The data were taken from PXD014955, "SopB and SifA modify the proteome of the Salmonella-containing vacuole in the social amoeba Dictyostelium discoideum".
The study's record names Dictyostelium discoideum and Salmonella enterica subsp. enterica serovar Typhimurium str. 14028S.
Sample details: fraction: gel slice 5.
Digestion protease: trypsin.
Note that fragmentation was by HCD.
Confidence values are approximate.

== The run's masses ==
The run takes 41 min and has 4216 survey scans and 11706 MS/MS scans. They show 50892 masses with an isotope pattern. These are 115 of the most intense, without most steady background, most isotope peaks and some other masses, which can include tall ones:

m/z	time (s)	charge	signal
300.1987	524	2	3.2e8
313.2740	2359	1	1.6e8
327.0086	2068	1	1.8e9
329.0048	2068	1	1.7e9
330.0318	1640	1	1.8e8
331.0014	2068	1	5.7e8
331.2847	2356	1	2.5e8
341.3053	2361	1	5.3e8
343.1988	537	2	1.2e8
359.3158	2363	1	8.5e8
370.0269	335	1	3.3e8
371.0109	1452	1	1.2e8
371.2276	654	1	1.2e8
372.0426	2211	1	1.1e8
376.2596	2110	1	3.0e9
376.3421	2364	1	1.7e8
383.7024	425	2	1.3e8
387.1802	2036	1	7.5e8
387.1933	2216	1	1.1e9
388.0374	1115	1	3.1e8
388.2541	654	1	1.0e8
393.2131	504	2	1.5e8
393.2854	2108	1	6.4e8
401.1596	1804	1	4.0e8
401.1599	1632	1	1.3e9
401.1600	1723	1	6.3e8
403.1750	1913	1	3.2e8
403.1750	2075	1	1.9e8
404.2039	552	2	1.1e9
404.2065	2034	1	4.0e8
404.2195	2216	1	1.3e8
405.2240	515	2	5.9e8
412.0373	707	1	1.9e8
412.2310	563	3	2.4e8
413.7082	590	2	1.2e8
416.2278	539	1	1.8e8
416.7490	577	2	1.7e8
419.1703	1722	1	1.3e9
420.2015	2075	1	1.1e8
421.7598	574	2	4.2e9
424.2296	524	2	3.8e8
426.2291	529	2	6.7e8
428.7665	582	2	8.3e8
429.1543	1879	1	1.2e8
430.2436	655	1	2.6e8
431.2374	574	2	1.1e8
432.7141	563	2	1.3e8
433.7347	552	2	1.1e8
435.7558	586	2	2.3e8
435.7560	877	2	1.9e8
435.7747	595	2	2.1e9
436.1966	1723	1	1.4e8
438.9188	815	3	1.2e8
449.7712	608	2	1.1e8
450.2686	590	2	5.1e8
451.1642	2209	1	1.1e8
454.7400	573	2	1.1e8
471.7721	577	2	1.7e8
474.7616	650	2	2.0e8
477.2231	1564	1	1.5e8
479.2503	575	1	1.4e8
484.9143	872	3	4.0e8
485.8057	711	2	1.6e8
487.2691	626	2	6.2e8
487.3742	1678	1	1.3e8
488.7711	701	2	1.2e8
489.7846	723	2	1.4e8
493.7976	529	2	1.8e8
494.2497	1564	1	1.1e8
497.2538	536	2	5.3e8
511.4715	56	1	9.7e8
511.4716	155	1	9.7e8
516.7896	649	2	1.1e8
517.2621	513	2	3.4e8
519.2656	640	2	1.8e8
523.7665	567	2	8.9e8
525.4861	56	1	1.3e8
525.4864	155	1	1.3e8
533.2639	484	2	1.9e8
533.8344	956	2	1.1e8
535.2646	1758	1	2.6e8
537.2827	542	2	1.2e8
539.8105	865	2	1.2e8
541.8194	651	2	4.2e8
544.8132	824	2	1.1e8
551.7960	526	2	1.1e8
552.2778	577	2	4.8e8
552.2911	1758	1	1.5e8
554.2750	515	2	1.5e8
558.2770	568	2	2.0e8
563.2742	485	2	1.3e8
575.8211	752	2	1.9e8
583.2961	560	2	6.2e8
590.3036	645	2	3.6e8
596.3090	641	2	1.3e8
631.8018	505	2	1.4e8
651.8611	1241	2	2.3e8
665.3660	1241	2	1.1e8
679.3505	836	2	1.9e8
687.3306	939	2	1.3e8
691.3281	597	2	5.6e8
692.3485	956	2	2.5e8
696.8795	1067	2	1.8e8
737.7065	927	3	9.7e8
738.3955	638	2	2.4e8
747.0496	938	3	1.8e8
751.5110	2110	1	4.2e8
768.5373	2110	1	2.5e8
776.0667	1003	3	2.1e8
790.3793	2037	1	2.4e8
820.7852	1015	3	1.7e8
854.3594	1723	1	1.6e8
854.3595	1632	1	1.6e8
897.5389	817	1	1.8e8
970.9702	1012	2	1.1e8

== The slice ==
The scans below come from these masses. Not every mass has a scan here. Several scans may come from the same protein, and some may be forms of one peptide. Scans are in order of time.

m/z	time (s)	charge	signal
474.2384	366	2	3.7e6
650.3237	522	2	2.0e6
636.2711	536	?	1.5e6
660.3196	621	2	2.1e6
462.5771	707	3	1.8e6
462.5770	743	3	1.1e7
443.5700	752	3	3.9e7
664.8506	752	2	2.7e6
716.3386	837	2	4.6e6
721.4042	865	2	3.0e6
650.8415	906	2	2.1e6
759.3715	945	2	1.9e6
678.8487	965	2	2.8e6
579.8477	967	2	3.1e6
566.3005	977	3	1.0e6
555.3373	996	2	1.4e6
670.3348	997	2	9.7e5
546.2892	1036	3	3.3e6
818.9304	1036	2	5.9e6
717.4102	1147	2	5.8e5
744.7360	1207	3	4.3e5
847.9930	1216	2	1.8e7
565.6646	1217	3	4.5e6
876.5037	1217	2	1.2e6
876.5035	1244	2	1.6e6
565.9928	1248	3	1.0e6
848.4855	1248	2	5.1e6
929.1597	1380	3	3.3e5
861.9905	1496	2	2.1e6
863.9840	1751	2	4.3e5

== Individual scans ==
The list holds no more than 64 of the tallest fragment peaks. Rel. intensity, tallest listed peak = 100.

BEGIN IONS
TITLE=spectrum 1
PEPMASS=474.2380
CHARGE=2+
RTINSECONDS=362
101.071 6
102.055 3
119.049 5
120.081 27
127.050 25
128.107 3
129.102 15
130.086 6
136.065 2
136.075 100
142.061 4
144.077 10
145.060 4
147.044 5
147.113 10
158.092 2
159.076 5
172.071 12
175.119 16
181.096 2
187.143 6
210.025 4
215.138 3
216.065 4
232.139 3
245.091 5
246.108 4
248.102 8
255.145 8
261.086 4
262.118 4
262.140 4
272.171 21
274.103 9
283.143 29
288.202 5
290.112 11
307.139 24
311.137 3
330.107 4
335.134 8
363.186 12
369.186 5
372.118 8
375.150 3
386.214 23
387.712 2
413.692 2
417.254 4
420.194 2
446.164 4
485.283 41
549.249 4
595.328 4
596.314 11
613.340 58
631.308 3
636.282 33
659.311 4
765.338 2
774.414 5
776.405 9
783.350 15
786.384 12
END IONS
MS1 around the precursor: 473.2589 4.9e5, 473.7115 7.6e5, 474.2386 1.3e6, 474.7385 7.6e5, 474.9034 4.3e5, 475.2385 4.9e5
Possible identities:
1. [Carbamidomethyl]-NYQVNPR | 0.85
Ions assigned:
y1 +R	175.119
y2 +P	272.171
y3 +N	386.214
y4 +V	485.283
y5 +Q	613.340
y6 +Y	776.405
b1 +[Carbamidomethyl]-N	172.071
b2 +Y	335.134
y1-NH3	158.092
y2-NH3	255.145
y3-NH3	369.186
y5-NH3	596.314
b3-NH3	446.164
a1	144.077
a2	307.139
immonium Q	101.071
immonium Y	136.075

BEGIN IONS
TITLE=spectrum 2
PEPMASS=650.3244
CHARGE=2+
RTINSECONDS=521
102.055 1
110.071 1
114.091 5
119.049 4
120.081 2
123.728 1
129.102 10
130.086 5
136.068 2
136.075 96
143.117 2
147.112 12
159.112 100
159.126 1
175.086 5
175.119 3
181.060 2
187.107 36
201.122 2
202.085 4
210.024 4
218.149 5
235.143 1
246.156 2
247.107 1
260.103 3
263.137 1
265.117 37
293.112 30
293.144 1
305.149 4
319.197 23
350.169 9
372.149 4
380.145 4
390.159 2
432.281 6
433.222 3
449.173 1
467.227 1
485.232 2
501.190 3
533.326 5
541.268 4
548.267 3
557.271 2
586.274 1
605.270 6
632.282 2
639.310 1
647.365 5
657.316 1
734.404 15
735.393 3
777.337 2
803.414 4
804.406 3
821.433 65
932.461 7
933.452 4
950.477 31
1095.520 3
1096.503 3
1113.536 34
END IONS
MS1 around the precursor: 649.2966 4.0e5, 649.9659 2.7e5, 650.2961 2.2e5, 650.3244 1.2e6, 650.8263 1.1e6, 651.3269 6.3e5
Possible identities:
1. SVYESSNTITAK | 0.99
Ions assigned:
y1 +K	147.112
y2 +A	218.149
y3 +T	319.197
y4 +I	432.281
y5 +T	533.326
y6 +N	647.365
y7 +S	734.404
y8 +S	821.433
y9 +E	950.477
y10 +Y	1113.536
y10++	557.271
b2 +SV	187.107
b3 +Y	350.169
y1-H2O	129.102
y1-NH3	130.086
y2-NH3	201.122
y8-H2O	803.414
y8-NH3	804.406
y9-H2O	932.461
y9-NH3	933.452
y9-NH3++	467.227
y10-H2O	1095.520
y10-NH3	1096.503
y10-H2O++	548.267
a2	159.112
int(VY-CO)	235.143
int(VY)	263.137
int(YE-CO)	265.117
int(YE)	293.112
int(YES)	380.145
int(SSNT)	390.159
immonium E	102.055
immonium Y	136.075

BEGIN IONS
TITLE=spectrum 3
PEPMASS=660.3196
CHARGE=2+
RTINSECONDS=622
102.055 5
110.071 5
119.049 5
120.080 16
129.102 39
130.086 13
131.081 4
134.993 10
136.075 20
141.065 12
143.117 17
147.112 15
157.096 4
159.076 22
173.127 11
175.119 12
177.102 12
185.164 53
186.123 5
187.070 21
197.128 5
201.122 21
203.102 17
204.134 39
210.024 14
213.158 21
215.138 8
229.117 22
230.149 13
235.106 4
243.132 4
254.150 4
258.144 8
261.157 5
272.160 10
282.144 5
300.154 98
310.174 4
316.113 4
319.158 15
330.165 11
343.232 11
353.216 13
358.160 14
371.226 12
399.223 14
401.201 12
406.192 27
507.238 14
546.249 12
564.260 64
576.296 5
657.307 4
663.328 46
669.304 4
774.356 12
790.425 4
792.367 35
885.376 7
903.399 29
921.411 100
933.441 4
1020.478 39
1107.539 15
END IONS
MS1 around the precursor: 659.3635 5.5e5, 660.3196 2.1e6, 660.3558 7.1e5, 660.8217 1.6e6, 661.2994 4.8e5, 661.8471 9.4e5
Possible identities:
1. ADLVEEVGTSDGK | 0.99
Ions assigned:
y1 +K	147.112
y2 +G	204.134
y3 +D	319.158
y4 +S	406.192
y5 +T	507.238
y6 +G	564.260
y7 +V	663.328
y8 +E	792.367
y9 +E	921.411
y10 +V	1020.478
b2 +AD	187.070
b3 +L	300.154
b4 +V	399.223
b6 +EE	657.307
y1-H2O	129.102
y1-NH3	130.086
y2-H2O	186.123
y6-H2O	546.249
y8-H2O	774.356
y9-H2O	903.399
b3-H2O	282.144
a2	159.076
a3	272.160
a4	371.226
int(VG)	157.096
int(LV-CO)	185.164
int(DL-CO)	201.122
int(LV)	213.158
int(DL)	229.117
int(VGT)	258.144
int(VEE)	358.160
immonium E	102.055

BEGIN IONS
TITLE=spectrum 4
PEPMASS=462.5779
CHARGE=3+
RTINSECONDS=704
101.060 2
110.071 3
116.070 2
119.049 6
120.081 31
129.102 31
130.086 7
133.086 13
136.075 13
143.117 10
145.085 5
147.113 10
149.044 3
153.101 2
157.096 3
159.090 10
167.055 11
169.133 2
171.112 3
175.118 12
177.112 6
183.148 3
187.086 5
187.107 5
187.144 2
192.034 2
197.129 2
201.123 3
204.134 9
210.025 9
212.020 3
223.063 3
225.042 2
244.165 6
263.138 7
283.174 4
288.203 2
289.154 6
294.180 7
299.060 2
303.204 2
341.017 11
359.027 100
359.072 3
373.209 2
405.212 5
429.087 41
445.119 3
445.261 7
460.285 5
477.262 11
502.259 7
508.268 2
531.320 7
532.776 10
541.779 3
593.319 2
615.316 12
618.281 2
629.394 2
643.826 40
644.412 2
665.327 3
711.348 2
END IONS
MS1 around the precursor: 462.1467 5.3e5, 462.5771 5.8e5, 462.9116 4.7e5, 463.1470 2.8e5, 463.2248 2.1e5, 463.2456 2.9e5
Possible identities:
1. VGFEDH[Carbamidomethyl]IAAITR | 0.40
2. VGFED[Carbamidomethyl]HIAAITR | 0.30
Too few site-determining ions to place the modification firmly.
Ions assigned under the best match:
y1 +R	175.118
y4 +AIT	460.285
y5 +A	531.320
y6 +I	644.412
y8++ +DH[Carbamidomethyl]	477.262
y9++ +E	541.779
y10++ +F	615.316
y11++ +G	643.826
b2 +VG	157.096
y9-H2O++	532.776
a2	129.102
immonium H	110.071
immonium F	120.081

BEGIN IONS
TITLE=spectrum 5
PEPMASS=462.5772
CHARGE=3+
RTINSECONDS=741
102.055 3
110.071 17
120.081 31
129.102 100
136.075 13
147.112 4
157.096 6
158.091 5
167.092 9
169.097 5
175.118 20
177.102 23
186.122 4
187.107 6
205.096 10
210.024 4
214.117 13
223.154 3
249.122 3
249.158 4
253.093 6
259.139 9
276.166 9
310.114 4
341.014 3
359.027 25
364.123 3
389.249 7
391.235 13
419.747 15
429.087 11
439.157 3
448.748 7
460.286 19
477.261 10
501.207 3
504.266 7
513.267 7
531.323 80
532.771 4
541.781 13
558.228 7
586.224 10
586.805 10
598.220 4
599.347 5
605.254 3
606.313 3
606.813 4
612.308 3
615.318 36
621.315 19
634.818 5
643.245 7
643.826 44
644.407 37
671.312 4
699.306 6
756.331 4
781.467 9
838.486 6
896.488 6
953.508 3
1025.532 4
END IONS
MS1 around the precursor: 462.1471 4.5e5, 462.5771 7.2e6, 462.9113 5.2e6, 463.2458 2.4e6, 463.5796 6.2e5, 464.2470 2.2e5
Possible identities:
1. [Carbamidomethyl]-VGFEDHIAAITR | 0.75
2. VGFE[Carbamidomethyl]DHIAAITR | 0.05
Too few site-determining ions to place the modification firmly.
Ions assigned under the best match:
y1 +R	175.118
y2 +T	276.166
y3 +I	389.249
y4 +A	460.286
y5 +A	531.323
y6 +I	644.407
y7 +H	781.467
y7++	391.235
y8 +D	896.488
y8++	448.748
y9 +E	1025.532
y9++	513.267
y10++ +F	586.805
y11++ +G	615.318
b1 +[Carbamidomethyl]-V	157.096
b2 +G	214.117
b5 +FED	605.254
y1-NH3	158.091
y2-NH3	259.139
y9-H2O++	504.266
a1	129.102
a2	186.122
int(GF-CO)	177.102
int(GF)	205.096
int(DH)	253.093
immonium E	102.055
immonium H	110.071
immonium F	120.081

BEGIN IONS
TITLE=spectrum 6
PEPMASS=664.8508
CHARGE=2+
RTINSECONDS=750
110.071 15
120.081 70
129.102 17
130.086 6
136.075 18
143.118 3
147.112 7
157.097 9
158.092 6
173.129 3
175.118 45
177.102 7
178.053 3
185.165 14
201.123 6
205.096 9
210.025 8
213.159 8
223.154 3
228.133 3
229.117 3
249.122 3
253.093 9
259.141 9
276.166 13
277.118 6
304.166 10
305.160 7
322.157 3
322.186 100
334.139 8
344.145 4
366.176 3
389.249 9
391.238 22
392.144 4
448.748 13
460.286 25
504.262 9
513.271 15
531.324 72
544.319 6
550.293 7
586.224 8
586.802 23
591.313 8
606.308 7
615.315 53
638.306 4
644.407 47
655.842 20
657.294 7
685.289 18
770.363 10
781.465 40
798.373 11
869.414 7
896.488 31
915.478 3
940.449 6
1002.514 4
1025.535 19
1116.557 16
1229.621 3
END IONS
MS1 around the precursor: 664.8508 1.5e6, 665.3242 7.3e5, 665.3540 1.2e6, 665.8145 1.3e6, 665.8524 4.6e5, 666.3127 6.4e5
Possible identities:
1. VGFEDHIAAITR | 0.99
Ions assigned:
y1 +R	175.118
y2 +T	276.166
y3 +I	389.249
y4 +A	460.286
y5 +A	531.324
y6 +I	644.407
y7 +H	781.465
y7++	391.238
y8 +D	896.488
y8++	448.748
y9 +E	1025.535
y9++	513.271
y10++ +F	586.802
y11 +G	1229.621
y11++	615.315
b2 +VG	157.097
b3 +F	304.166
b6 +EDH	685.289
b7 +I	798.373
b8 +A	869.414
b9 +A	940.449
y1-NH3	158.092
y2-NH3	259.141
y9-H2O++	504.262
y11-H2O++	606.308
a2	129.102
a6	657.294
parent-H2O++	655.842
int(GF-CO)	177.102
int(GF)	205.096
int(FE-CO)	249.122
int(DH)	253.093
int(FE)	277.118
int(HIA)	322.186
int(GFE)	334.139
int(DHI)	366.176
int(FED)	392.144
immonium H	110.071
immonium F	120.081

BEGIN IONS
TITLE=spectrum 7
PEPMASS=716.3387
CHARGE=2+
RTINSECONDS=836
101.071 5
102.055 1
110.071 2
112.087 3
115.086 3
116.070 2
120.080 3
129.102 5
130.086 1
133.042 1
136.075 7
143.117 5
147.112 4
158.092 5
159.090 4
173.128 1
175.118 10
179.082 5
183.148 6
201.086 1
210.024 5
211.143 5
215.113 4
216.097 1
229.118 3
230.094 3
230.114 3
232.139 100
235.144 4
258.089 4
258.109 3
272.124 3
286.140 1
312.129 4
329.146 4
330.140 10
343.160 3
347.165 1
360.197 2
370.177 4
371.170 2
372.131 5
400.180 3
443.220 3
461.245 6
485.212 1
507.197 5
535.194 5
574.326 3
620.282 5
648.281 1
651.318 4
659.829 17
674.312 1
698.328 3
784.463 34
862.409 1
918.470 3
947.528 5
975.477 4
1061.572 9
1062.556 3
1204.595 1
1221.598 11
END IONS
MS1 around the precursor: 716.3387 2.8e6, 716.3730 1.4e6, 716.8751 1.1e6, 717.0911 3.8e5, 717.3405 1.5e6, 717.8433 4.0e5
Possible identities: unidentified

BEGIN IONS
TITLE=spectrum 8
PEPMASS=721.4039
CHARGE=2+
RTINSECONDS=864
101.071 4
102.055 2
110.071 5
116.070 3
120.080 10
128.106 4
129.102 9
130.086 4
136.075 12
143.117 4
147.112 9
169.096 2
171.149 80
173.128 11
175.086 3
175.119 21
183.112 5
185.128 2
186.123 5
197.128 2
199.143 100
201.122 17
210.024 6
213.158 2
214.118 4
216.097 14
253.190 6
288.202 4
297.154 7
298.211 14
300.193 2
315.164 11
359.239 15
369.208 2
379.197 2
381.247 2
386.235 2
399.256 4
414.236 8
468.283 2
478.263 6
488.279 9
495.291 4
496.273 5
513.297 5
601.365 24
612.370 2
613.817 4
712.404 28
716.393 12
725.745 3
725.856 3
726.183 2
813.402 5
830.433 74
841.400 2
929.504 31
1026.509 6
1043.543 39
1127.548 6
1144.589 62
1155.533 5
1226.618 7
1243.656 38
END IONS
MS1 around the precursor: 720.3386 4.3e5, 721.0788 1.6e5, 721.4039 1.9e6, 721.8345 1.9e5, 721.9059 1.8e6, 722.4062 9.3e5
Possible identities:
1. VVVTNVNDLEAIR | 0.99
Ions assigned:
y1 +R	175.119
y2 +I	288.202
y3 +A	359.239
y4 +E	488.279
y5 +L	601.365
y6 +D	716.393
y7 +N	830.433
y8 +V	929.504
y9 +N	1043.543
y10 +T	1144.589
y11 +V	1243.656
b2 +VV	199.143
b3 +V	298.211
b4 +T	399.256
b5 +N	513.297
b6 +V	612.370
y7-NH3	813.402
y9-NH3	1026.509
y11-NH3++	613.817
b4-H2O	381.247
b5-H2O	495.291
b5-NH3	496.273
a2	171.149
parent-H2O++	712.404
int(VT-CO)	173.128
int(VT-H2O)	183.112
int(AI)	185.128
int(NV-CO)	186.123
int(VT)	201.122
int(NV)	214.118
int(TN)	216.097
int(VTN-H2O)	297.154
int(VVT)	300.193
int(VTN)	315.164
immonium E	102.055

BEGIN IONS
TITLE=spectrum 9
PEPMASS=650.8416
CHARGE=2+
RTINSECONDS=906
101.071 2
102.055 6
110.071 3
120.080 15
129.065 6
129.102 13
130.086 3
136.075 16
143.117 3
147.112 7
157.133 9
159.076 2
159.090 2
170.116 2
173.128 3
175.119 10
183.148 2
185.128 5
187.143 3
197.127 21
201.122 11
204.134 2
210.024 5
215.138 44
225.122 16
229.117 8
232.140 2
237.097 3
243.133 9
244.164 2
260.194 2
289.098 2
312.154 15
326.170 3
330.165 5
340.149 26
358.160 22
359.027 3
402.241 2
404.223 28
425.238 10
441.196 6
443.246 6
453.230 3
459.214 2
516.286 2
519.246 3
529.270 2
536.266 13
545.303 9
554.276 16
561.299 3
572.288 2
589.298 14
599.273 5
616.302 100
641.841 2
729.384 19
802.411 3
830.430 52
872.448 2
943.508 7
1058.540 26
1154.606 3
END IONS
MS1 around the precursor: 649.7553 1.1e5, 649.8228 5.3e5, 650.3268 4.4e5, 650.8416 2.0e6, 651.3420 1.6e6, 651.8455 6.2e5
Possible identities:
1. EIDITIPDATGR | 0.99
Ions assigned:
y1 +R	175.119
y2 +G	232.140
y4 +AT	404.223
y5 +D	519.246
y6 +P	616.302
y7 +I	729.384
y8 +T	830.430
y9 +I	943.508
y10 +D	1058.540
b2 +EI	243.133
b3 +D	358.160
b5 +IT	572.288
y6-NH3	599.273
y11-NH3	1154.606
b2-H2O	225.122
b3-H2O	340.149
b4-H2O	453.230
b5-H2O	554.276
a1	102.055
a2	215.138
a3	330.165
parent-H2O++	641.841
int(TG)	159.076
int(ID-CO)	201.122
int(ID)	229.117
int(IPD)	326.170
int(IDIT)	443.246

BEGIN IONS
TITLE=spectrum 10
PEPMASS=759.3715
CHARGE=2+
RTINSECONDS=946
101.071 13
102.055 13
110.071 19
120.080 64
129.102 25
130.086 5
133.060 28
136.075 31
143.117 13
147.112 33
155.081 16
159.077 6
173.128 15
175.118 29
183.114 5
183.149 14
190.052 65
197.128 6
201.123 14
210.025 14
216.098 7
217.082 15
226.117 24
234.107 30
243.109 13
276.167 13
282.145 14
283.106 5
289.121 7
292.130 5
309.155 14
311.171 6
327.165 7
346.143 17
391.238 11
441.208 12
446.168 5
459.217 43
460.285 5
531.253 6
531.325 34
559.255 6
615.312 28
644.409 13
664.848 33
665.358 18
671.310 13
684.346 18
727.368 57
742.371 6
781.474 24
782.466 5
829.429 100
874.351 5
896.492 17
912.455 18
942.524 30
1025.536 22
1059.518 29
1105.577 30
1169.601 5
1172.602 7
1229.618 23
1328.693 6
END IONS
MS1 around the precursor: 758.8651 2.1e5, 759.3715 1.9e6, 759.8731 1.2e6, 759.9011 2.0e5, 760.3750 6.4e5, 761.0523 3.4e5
Compared with scan 6, the neutral mass is about 189.04 Da heavier. Recurring here: that scan's y5, y6, y7, y7++, y8, y9, y11 and y11++. Moved by the same mass: scan 6's b2 to 346.143 (b3 here).
Possible identities:
1. [Acetyl]-M[Oxidation]VGFEDHIAAITR | 0.99
Ions assigned:
y1 +R	175.118
y2 +T	276.167
y4 +AI	460.285
y5 +A	531.325
y6 +I	644.409
y7 +H	781.474
y7++	391.238
y8 +D	896.492
y9 +E	1025.536
y10 +F	1172.602
y11 +G	1229.618
y11++	615.312
y12 +V	1328.693
y12++	664.848
b1 +[Acetyl]-M[Oxidation]	190.052
b2 +V	289.121
b3 +G	346.143
b3-CH4SO	282.145
immonium E	102.055
immonium H	110.071
immonium F	120.080

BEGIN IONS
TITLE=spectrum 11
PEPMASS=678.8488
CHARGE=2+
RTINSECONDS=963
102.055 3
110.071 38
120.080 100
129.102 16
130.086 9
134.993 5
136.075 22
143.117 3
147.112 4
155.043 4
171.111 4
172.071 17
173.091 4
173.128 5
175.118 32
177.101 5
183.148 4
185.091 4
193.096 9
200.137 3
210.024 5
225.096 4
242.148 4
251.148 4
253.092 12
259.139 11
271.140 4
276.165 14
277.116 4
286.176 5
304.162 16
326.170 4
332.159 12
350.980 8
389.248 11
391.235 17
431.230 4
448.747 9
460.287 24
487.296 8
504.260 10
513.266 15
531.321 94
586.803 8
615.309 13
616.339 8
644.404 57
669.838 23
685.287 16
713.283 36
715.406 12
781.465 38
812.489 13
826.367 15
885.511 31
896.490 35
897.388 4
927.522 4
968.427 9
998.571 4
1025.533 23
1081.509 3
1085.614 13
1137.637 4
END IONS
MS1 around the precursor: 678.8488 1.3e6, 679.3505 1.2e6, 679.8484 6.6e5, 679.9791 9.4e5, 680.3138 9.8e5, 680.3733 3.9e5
Against scan 6, this peptide measures about 28.00 Da heavier. Recurring here: that scan's y7, y7++, y8, y8++, y9, y9++, y10++ and y11++. Moved by the same mass: scan 6's b2 to 185.091, b3 to 332.159, b6 to 713.283, b7 to 826.367.
Possible identities:
1. [Formyl]-VGFEDHIAAITR | 0.90
Ions assigned:
y1 +R	175.118
y2 +T	276.165
y3 +I	389.248
y4 +A	460.287
y5 +A	531.321
y6 +I	644.404
y7 +H	781.465
y7++	391.235
y8 +D	896.490
y8++	448.747
y9 +E	1025.533
y9++	513.266
y10++ +F	586.803
y11++ +G	615.309
b2 +[Formyl]-VG	185.091
b3 +F	332.159
b6 +EDH	713.283
b7 +I	826.367
y2-NH3	259.139
y9-H2O++	504.260
a3	304.162
a6	685.287
parent-H2O++	669.838
int(DH-CO)	225.096
int(HI)	251.148
int(DH)	253.092
int(FE)	277.116
int(AIT)	286.176
immonium E	102.055
immonium H	110.071
immonium F	120.080

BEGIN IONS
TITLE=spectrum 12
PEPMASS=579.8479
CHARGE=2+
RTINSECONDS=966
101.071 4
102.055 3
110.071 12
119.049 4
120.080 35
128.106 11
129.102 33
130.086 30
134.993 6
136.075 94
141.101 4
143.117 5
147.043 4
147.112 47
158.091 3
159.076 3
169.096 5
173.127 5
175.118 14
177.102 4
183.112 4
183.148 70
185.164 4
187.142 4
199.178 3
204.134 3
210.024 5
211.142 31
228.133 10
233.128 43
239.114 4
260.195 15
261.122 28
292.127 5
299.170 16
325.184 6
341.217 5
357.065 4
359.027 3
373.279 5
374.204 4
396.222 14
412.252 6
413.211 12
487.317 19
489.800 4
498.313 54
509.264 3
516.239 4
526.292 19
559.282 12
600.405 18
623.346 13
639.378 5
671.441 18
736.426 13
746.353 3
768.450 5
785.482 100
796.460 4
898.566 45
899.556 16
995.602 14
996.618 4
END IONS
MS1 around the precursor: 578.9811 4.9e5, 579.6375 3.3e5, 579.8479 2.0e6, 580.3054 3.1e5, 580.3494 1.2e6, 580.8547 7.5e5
Possible identities:
1. YPINAINILK | 0.99
Ions assigned:
y1 +K	147.112
y2 +L	260.195
y3 +I	373.279
y4 +N	487.317
y5 +I	600.405
y6 +A	671.441
y7 +N	785.482
y8 +I	898.566
y9++ +P	498.313
b2 +YP	261.122
b3 +I	374.204
b5 +NA	559.282
y1-H2O	129.102
y1-NH3	130.086
y7-NH3	768.450
y9-NH3++	489.800
a2	233.128
int(PI-CO)	183.148
int(PI)	211.142
int(IN)	228.133
int(INA)	299.170
int(PIN)	325.184
int(INI)	341.217
int(PINA)	396.222
int(INAI)	412.252
int(NAIN)	413.211
int(PINAIN)	623.346
immonium Y	136.075

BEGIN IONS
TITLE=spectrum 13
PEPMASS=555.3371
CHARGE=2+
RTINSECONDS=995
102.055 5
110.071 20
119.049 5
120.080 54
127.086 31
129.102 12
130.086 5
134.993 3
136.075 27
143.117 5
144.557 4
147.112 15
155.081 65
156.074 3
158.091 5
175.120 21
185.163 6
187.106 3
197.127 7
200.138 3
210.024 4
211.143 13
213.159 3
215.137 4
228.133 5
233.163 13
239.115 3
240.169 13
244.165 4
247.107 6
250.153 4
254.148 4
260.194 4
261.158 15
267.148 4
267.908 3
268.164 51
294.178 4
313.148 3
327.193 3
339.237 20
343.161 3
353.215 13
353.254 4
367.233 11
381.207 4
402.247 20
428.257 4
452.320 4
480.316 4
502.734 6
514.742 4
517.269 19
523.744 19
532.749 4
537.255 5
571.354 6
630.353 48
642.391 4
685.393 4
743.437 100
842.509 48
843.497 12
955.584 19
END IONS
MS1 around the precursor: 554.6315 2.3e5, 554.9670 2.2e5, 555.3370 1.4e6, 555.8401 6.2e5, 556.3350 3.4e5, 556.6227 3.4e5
Possible identities:
1. GPLVILDNIR | 0.99
Ions assigned:
y1 +R	175.120
y3 +NI	402.247
y4 +D	517.269
y5 +L	630.353
y6 +I	743.437
y7 +V	842.509
y8 +L	955.584
b2 +GP	155.081
b3 +L	268.164
b4 +V	367.233
b5 +I	480.316
y1-NH3	158.091
b3-H2O	250.153
a2	127.086
a3	240.169
a4	339.237
a5	452.320
int(LV-CO)	185.163
int(NI-CO)	200.138
int(PL)	211.143
int(LV)	213.159
int(NI)	228.133
int(LDN)	343.161

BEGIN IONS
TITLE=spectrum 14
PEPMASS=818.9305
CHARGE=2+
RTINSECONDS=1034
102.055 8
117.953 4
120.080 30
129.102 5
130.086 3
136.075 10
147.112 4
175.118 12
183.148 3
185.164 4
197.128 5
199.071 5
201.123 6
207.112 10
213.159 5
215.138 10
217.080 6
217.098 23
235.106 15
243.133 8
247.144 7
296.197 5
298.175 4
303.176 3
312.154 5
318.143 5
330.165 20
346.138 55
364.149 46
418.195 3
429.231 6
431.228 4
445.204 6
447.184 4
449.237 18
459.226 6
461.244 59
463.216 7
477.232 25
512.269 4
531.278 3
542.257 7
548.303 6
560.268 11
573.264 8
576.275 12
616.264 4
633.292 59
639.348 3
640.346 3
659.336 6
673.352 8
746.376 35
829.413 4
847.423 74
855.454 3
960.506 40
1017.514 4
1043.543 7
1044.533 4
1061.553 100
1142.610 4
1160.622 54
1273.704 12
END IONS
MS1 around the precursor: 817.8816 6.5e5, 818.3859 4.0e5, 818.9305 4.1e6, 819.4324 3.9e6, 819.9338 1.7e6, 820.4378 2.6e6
Possible identities:
1. FSEIVTLTLGDGTQR | 0.99
Ions assigned:
y1 +R	175.118
y2 +Q	303.176
y4 +GT	461.244
y5 +D	576.275
y6 +G	633.292
y7 +L	746.376
y8 +T	847.423
y9 +L	960.506
y10 +T	1061.553
y10++	531.278
y11 +V	1160.622
y12 +I	1273.704
b2 +FS	235.106
b3 +E	364.149
b4 +I	477.232
y6-NH3	616.264
y8-H2O	829.413
y10-H2O	1043.543
y10-NH3	1044.533
y11-H2O	1142.610
b2-H2O	217.098
b3-H2O	346.138
b4-H2O	459.226
b6-H2O	659.336
a2	207.112
a4	449.237
int(IV-CO)	185.164
int(TL-H2O)	197.128
int(SE-H2O)	199.071
int(VT)	201.123
int(IV)	213.159
int(TL)	215.138
int(SE)	217.080
int(EI)	243.133
int(SEI-H2O)	312.154
int(SEI)	330.165
int(SEIV)	429.231
immonium E	102.055
immonium F	120.080

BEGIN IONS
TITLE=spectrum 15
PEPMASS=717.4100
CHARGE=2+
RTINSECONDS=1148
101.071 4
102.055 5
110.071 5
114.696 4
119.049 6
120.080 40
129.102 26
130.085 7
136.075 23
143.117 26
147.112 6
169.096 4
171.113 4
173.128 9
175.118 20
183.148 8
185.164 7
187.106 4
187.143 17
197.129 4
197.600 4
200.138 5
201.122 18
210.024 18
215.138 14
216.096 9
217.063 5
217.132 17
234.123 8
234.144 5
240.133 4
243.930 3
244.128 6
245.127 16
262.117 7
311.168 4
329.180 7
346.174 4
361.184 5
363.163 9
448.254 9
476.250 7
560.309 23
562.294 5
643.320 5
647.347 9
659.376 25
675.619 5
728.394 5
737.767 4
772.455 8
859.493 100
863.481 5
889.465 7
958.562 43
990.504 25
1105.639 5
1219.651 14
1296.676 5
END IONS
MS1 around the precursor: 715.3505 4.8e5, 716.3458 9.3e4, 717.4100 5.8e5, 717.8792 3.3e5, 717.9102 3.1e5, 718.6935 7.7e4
Possible identities:
1. LTNFVSIVSQGLR | 0.99
Ions assigned:
y1 +R	175.118
y5	560.309
y6 +V	659.376
y7 +I	772.455
y8 +S	859.493
y9 +V	958.562
y10 +F	1105.639
y11 +N	1219.651
b2 +LT	215.138
b3 +N	329.180
b4 +F	476.250
b2-H2O	197.129
b3-H2O	311.168
a2	187.143
a4	448.254
int(GL-CO)	143.117
int(VS-H2O)	169.096
int(GL)	171.113
int(SI-CO)	173.128
int(VS)	187.106
int(SI)	201.122
int(TN)	216.096
int(NF-CO)	234.123
int(NF)	262.117
int(NFV)	361.184
int(TNF)	363.163
immonium Q	101.071
immonium F	120.080

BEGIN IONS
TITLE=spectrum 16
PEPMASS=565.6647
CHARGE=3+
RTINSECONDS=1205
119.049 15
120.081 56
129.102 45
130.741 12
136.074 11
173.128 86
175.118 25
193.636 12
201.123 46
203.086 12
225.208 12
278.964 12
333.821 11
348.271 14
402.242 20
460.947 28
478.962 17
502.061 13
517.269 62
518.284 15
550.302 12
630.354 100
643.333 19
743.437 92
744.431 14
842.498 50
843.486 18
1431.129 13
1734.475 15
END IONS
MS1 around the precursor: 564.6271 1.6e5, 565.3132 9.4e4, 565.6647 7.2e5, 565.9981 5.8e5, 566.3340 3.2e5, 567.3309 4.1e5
Against scan 13, this peptide measures about 585.31 Da heavier. The peaks in common include that scan's y1, y3, y4, y5, y6 and y7.
Possible identities:
1. TVTAVNGPLVILDNIR | 0.99
Ions assigned:
y1 +R	175.118
y3 +NI	402.242
y4 +D	517.269
y5 +L	630.354
y6 +I	743.437
y7 +V	842.498
b2 +TV	201.123
b7	643.333
a2	173.128

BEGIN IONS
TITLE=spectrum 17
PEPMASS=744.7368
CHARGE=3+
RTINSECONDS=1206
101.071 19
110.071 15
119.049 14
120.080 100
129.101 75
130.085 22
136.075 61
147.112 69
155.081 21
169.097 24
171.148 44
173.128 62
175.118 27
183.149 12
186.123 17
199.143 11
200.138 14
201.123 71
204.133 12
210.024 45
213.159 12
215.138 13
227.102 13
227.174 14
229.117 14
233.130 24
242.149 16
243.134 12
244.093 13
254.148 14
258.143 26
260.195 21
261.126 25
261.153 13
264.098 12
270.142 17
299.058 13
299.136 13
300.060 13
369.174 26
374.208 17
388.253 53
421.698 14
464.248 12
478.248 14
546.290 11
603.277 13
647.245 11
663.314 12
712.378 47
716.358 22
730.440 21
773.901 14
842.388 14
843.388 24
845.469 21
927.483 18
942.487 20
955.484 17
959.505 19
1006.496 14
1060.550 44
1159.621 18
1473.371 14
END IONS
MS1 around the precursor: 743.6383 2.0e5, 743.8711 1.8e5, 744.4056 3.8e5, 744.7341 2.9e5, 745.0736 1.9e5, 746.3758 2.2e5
Possible identities:
1. M[Oxidation]LIDNIGSIVVTNDGATILQK selected as M+1 | 0.99
Ions assigned:
y1 +K	147.112
y3 +LQ	388.253
y7	730.440
y8 +D	845.469
y9 +N	959.505
y10 +T	1060.550
y11 +V	1159.621
b2 +M[Oxidation]L	261.126
b3 +I	374.208
b5 +DN	603.277
b6 +I	716.358
y1-H2O	129.101
y1-NH3	130.085
y2-NH3	258.143
y9-NH3	942.487
b8-NH3	843.388
b9-H2O	955.484
a2	233.130
int(DGA)	244.093
immonium Q	101.071

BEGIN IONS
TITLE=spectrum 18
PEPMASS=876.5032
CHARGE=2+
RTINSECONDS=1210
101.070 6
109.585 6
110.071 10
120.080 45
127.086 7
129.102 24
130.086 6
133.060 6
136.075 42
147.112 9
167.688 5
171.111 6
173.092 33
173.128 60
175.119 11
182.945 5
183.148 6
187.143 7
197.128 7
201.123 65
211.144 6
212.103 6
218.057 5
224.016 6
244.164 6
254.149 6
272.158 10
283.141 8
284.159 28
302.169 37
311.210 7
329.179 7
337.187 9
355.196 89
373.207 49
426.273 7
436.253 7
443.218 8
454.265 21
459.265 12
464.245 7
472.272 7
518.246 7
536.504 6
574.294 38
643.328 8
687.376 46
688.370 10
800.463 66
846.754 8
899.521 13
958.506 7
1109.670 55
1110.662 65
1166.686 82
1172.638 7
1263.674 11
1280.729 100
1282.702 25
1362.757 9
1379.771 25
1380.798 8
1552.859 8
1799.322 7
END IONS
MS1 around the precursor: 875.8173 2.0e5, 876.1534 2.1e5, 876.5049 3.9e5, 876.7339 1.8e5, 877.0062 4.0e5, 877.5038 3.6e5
Possible identities: no peptide assigned

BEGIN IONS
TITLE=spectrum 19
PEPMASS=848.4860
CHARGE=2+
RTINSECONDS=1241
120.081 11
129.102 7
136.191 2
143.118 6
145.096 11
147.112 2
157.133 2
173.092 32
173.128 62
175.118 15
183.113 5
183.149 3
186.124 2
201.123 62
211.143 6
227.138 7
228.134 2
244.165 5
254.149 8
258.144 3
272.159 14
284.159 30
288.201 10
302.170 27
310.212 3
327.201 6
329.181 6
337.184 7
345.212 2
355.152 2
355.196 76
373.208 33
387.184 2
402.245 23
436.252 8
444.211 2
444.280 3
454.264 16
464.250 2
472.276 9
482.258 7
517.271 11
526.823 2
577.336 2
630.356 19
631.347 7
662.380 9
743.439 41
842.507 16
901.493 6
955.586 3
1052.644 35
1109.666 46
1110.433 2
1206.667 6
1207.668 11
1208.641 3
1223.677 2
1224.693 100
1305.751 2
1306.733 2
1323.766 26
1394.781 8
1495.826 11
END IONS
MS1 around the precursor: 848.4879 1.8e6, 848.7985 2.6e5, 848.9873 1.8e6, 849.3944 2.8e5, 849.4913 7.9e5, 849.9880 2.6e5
Compared with scan 16, the neutral mass is about 0.99 Da heavier. The peaks in common include that scan's b2, y1, y3, y4, y5, y6 and y7.
Possible identities:
1. TVTAVN[Deamidated]GPLVILDNIR | 0.99
Ions assigned:
y1 +R	175.118
y2 +I	288.201
y3 +N	402.245
y4 +D	517.271
y5 +L	630.356
y6 +I	743.439
y7 +V	842.507
y8 +L	955.586
y9 +P	1052.644
y9++	526.823
y10 +G	1109.666
y11 +N[Deamidated]	1224.693
y12 +V	1323.766
y12++	662.380
y13 +A	1394.781
b2 +TV	201.123
b3 +T	302.170
b4 +A	373.208
b5 +V	472.276
y11-H2O	1206.667
y11-NH3	1207.668
y12-H2O	1305.751
y12-NH3	1306.733
b2-H2O	183.113
b3-H2O	284.159
b4-H2O	355.196
b5-H2O	454.264
a2	173.128
a4	345.212
a5	444.280
int(TA-CO)	145.096
int(TA)	173.092
int(PL-CO)	183.149
int(PL)	211.143
int(NI)	228.134
int(VTA-H2O)	254.149
int(VTA)	272.159
int(PLV)	310.212
int(TAVN[Deamidated])	387.184

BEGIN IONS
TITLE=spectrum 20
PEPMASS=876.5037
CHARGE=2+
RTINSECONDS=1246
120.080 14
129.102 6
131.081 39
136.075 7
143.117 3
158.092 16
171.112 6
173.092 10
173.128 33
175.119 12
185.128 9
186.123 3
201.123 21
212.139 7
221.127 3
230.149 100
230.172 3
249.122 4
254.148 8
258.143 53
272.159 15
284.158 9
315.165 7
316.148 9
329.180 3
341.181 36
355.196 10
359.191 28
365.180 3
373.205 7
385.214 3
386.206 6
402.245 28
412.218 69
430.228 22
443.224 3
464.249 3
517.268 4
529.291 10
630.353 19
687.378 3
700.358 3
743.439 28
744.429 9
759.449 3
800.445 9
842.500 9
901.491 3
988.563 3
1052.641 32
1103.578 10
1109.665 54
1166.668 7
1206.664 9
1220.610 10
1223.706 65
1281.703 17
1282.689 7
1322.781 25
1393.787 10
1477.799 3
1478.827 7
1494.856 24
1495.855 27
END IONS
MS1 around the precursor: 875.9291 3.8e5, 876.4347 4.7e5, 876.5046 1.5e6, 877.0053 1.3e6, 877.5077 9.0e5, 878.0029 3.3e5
Relative to scan 16, the neutral mass is about 57.02 Da heavier. Recurring here: that scan's y1, y3, y4, y5, y6 and y7. Moved by the same mass: that scan's b2 to 258.143, b7 to 700.358.
Possible identities:
1. [Carbamidomethyl]-TVTAVNGPLVILDNIR | 0.65
Ions assigned:
y1 +R	175.119
y3 +NI	402.245
y4 +D	517.268
y5 +L	630.353
y6 +I	743.439
y7 +V	842.500
y9 +PL	1052.641
y10 +G	1109.665
y11 +N	1223.706
y12 +V	1322.781
y14 +TA	1494.856
b2 +[Carbamidomethyl]-TV	258.143
b3 +T	359.191
b4 +A	430.228
b5 +V	529.291
b7 +NG	700.358
y1-NH3	158.092
y3-NH3	385.214
y11-NH3	1206.664
b3-H2O	341.181
b4-H2O	412.218
a1	131.081
a2	230.149
int(AV-CO)	143.117
int(AV)	171.112
int(TA)	173.092
int(VT-CO)	173.128
int(VT)	201.123
int(VTA-H2O)	254.148
int(VTA)	272.159
y14 13C	1495.855

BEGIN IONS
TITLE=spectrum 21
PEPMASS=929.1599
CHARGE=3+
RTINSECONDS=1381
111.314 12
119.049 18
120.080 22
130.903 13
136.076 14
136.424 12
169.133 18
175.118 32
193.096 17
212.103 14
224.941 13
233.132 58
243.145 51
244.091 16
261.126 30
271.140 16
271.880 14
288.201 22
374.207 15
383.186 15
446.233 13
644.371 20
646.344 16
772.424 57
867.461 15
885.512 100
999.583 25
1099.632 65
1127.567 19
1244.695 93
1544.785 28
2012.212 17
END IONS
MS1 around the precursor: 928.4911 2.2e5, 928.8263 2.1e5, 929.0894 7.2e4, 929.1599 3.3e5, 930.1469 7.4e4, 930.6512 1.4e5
Possible identities:
1. M[Oxidation]IISPNNEVLISNDGATILQNLELR selected as M+2 | 0.75
2. M[Oxidation]IISPNNEVLISN[Deamidated]DGATILQNLELR selected as M+1 | 0.10
The extra dalton could be deamidation or an isotope peak.
Ions assigned under the best match:
y1 +R	175.118
y2 +L	288.201
y5 +NLE	644.371
y6 +Q	772.424
y7 +L	885.512
y9 +TI	1099.632
b2 +M[Oxidation]I	261.126
b3 +I	374.207
b10	1127.567
a2	233.132
int(PN)	212.103
int(NE)	244.091

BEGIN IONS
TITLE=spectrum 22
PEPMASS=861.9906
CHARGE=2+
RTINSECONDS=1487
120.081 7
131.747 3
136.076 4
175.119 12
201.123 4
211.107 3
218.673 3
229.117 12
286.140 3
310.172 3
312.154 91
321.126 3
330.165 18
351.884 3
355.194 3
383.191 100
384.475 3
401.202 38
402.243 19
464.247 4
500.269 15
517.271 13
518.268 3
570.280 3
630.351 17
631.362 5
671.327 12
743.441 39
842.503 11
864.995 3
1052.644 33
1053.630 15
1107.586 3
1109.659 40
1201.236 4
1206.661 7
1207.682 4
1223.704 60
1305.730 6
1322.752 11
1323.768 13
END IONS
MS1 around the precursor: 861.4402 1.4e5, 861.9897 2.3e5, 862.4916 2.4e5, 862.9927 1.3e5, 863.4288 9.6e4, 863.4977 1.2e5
Relative to scan 16, the neutral mass is about 27.99 Da heavier. Shared peaks include scan 16's y1, y3, y4, y5, y6 and y7. Shifted by that mass: that scan's b2 to 229.117, b7 to 671.327.
Possible identities:
1. [Formyl]-TVTAVNGPLVILDNIR | 0.90
Ions assigned:
y1 +R	175.119
y3 +NI	402.243
y4 +D	517.271
y5 +L	630.351
y6 +I	743.441
y7 +V	842.503
y9 +PL	1052.644
y10 +G	1109.659
y11 +N	1223.704
b2 +[Formyl]-TV	229.117
b3 +T	330.165
b4 +A	401.202
b5 +V	500.269
b7 +NG	671.327
y11-NH3	1206.661
y12-NH3	1305.730
b2-H2O	211.107
b3-H2O	312.154
b4-H2O	383.191
a2	201.123

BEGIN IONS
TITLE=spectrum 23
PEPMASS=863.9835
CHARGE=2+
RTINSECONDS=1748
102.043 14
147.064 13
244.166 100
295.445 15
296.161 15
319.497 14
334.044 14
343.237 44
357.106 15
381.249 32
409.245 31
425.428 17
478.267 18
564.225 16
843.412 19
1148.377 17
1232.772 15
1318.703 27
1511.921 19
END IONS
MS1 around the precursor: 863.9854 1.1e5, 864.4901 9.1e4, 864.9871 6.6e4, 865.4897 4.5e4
Possible identities:
1. [Gln->pyro-Glu]-QLAISEFAESLLVVPK | 0.80
Ions assigned:
y2 +PK	244.166
y3 +V	343.237
y12	1318.703
b3 +[Gln->pyro-Glu]-QLA	296.161
b4 +I	409.245
b8	843.412
b5-H2O	478.267
a4	381.249

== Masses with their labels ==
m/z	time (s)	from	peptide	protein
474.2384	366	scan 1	[Carbamidomethyl]-NYQVNPR	vatB
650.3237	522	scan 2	SVYESSNTITAK	csaA
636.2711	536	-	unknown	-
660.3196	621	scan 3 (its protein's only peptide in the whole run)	ADLVEEVGTSDGK	cct4 (rests on one peptide)
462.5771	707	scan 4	VGFEDH[Carbamidomethyl]IAAITR (only a guess)	vatB, if the peptide is right
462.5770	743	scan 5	[Carbamidomethyl]-VGFEDHIAAITR (uncertain)	vatB, if the peptide is right
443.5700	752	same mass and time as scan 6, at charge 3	VGFEDHIAAITR	vatB
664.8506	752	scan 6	VGFEDHIAAITR	vatB
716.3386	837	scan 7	unknown	-
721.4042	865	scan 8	VVVTNVNDLEAIR	tcp1
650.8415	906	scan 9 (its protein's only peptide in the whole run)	EIDITIPDATGR	cdcD (rests on one peptide)
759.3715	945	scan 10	[Acetyl]-M[Oxidation]VGFEDHIAAITR	vatB
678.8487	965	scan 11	[Formyl]-VGFEDHIAAITR	vatB
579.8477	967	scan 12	YPINAINILK	tcp1
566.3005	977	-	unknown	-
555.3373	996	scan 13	GPLVILDNIR	vatB
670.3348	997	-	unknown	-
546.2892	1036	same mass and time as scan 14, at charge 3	FSEIVTLTLGDGTQR	vatB
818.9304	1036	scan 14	FSEIVTLTLGDGTQR	vatB
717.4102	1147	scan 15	LTNFVSIVSQGLR	adprt1A
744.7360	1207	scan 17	M[Oxidation]LIDNIGSIVVTNDGATILQK selected as M+1	tcp1
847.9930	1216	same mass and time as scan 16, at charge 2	TVTAVNGPLVILDNIR	vatB
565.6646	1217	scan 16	TVTAVNGPLVILDNIR	vatB
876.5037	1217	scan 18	unknown	-
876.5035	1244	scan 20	[Carbamidomethyl]-TVTAVNGPLVILDNIR (uncertain)	vatB, if the peptide is right
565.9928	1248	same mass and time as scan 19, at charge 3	TVTAVN[Deamidated]GPLVILDNIR	vatB
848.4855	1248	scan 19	TVTAVN[Deamidated]GPLVILDNIR	vatB
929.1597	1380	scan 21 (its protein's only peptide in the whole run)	M[Oxidation]IISPNNEVLISNDGATILQNLELR selected as M+2 (uncertain)	cct4 (rests on one peptide)
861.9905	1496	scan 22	[Formyl]-TVTAVNGPLVILDNIR	vatB
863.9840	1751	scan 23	[Gln->pyro-Glu]-QLAISEFAESLLVVPK (uncertain)	tcp1, if the peptide is right

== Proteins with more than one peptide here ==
- Scans 1, 6, 10, 11, 13, 14, 16, 19 and 22: 6 peptides of V-type proton ATPase subunit B (vatB, Q76NU1). These scans cover residues 1-20, 25-40 and 44-58 of its 493 residues. Scans 4, 5 and 20 may belong here too.
- Scans 3 and 21: 2 peptides of T-complex protein 1 subunit delta (cct4, Q54CL2). These scans cover residues 54-78 and 354-366 of its 533 residues.
- Scans 8, 12 and 17: 3 peptides of T-complex protein 1 subunit alpha (tcp1, Q55BM4). These scans cover residues 45-65, 191-200 and 253-265 of its 548 residues. Scan 23 may belong here too.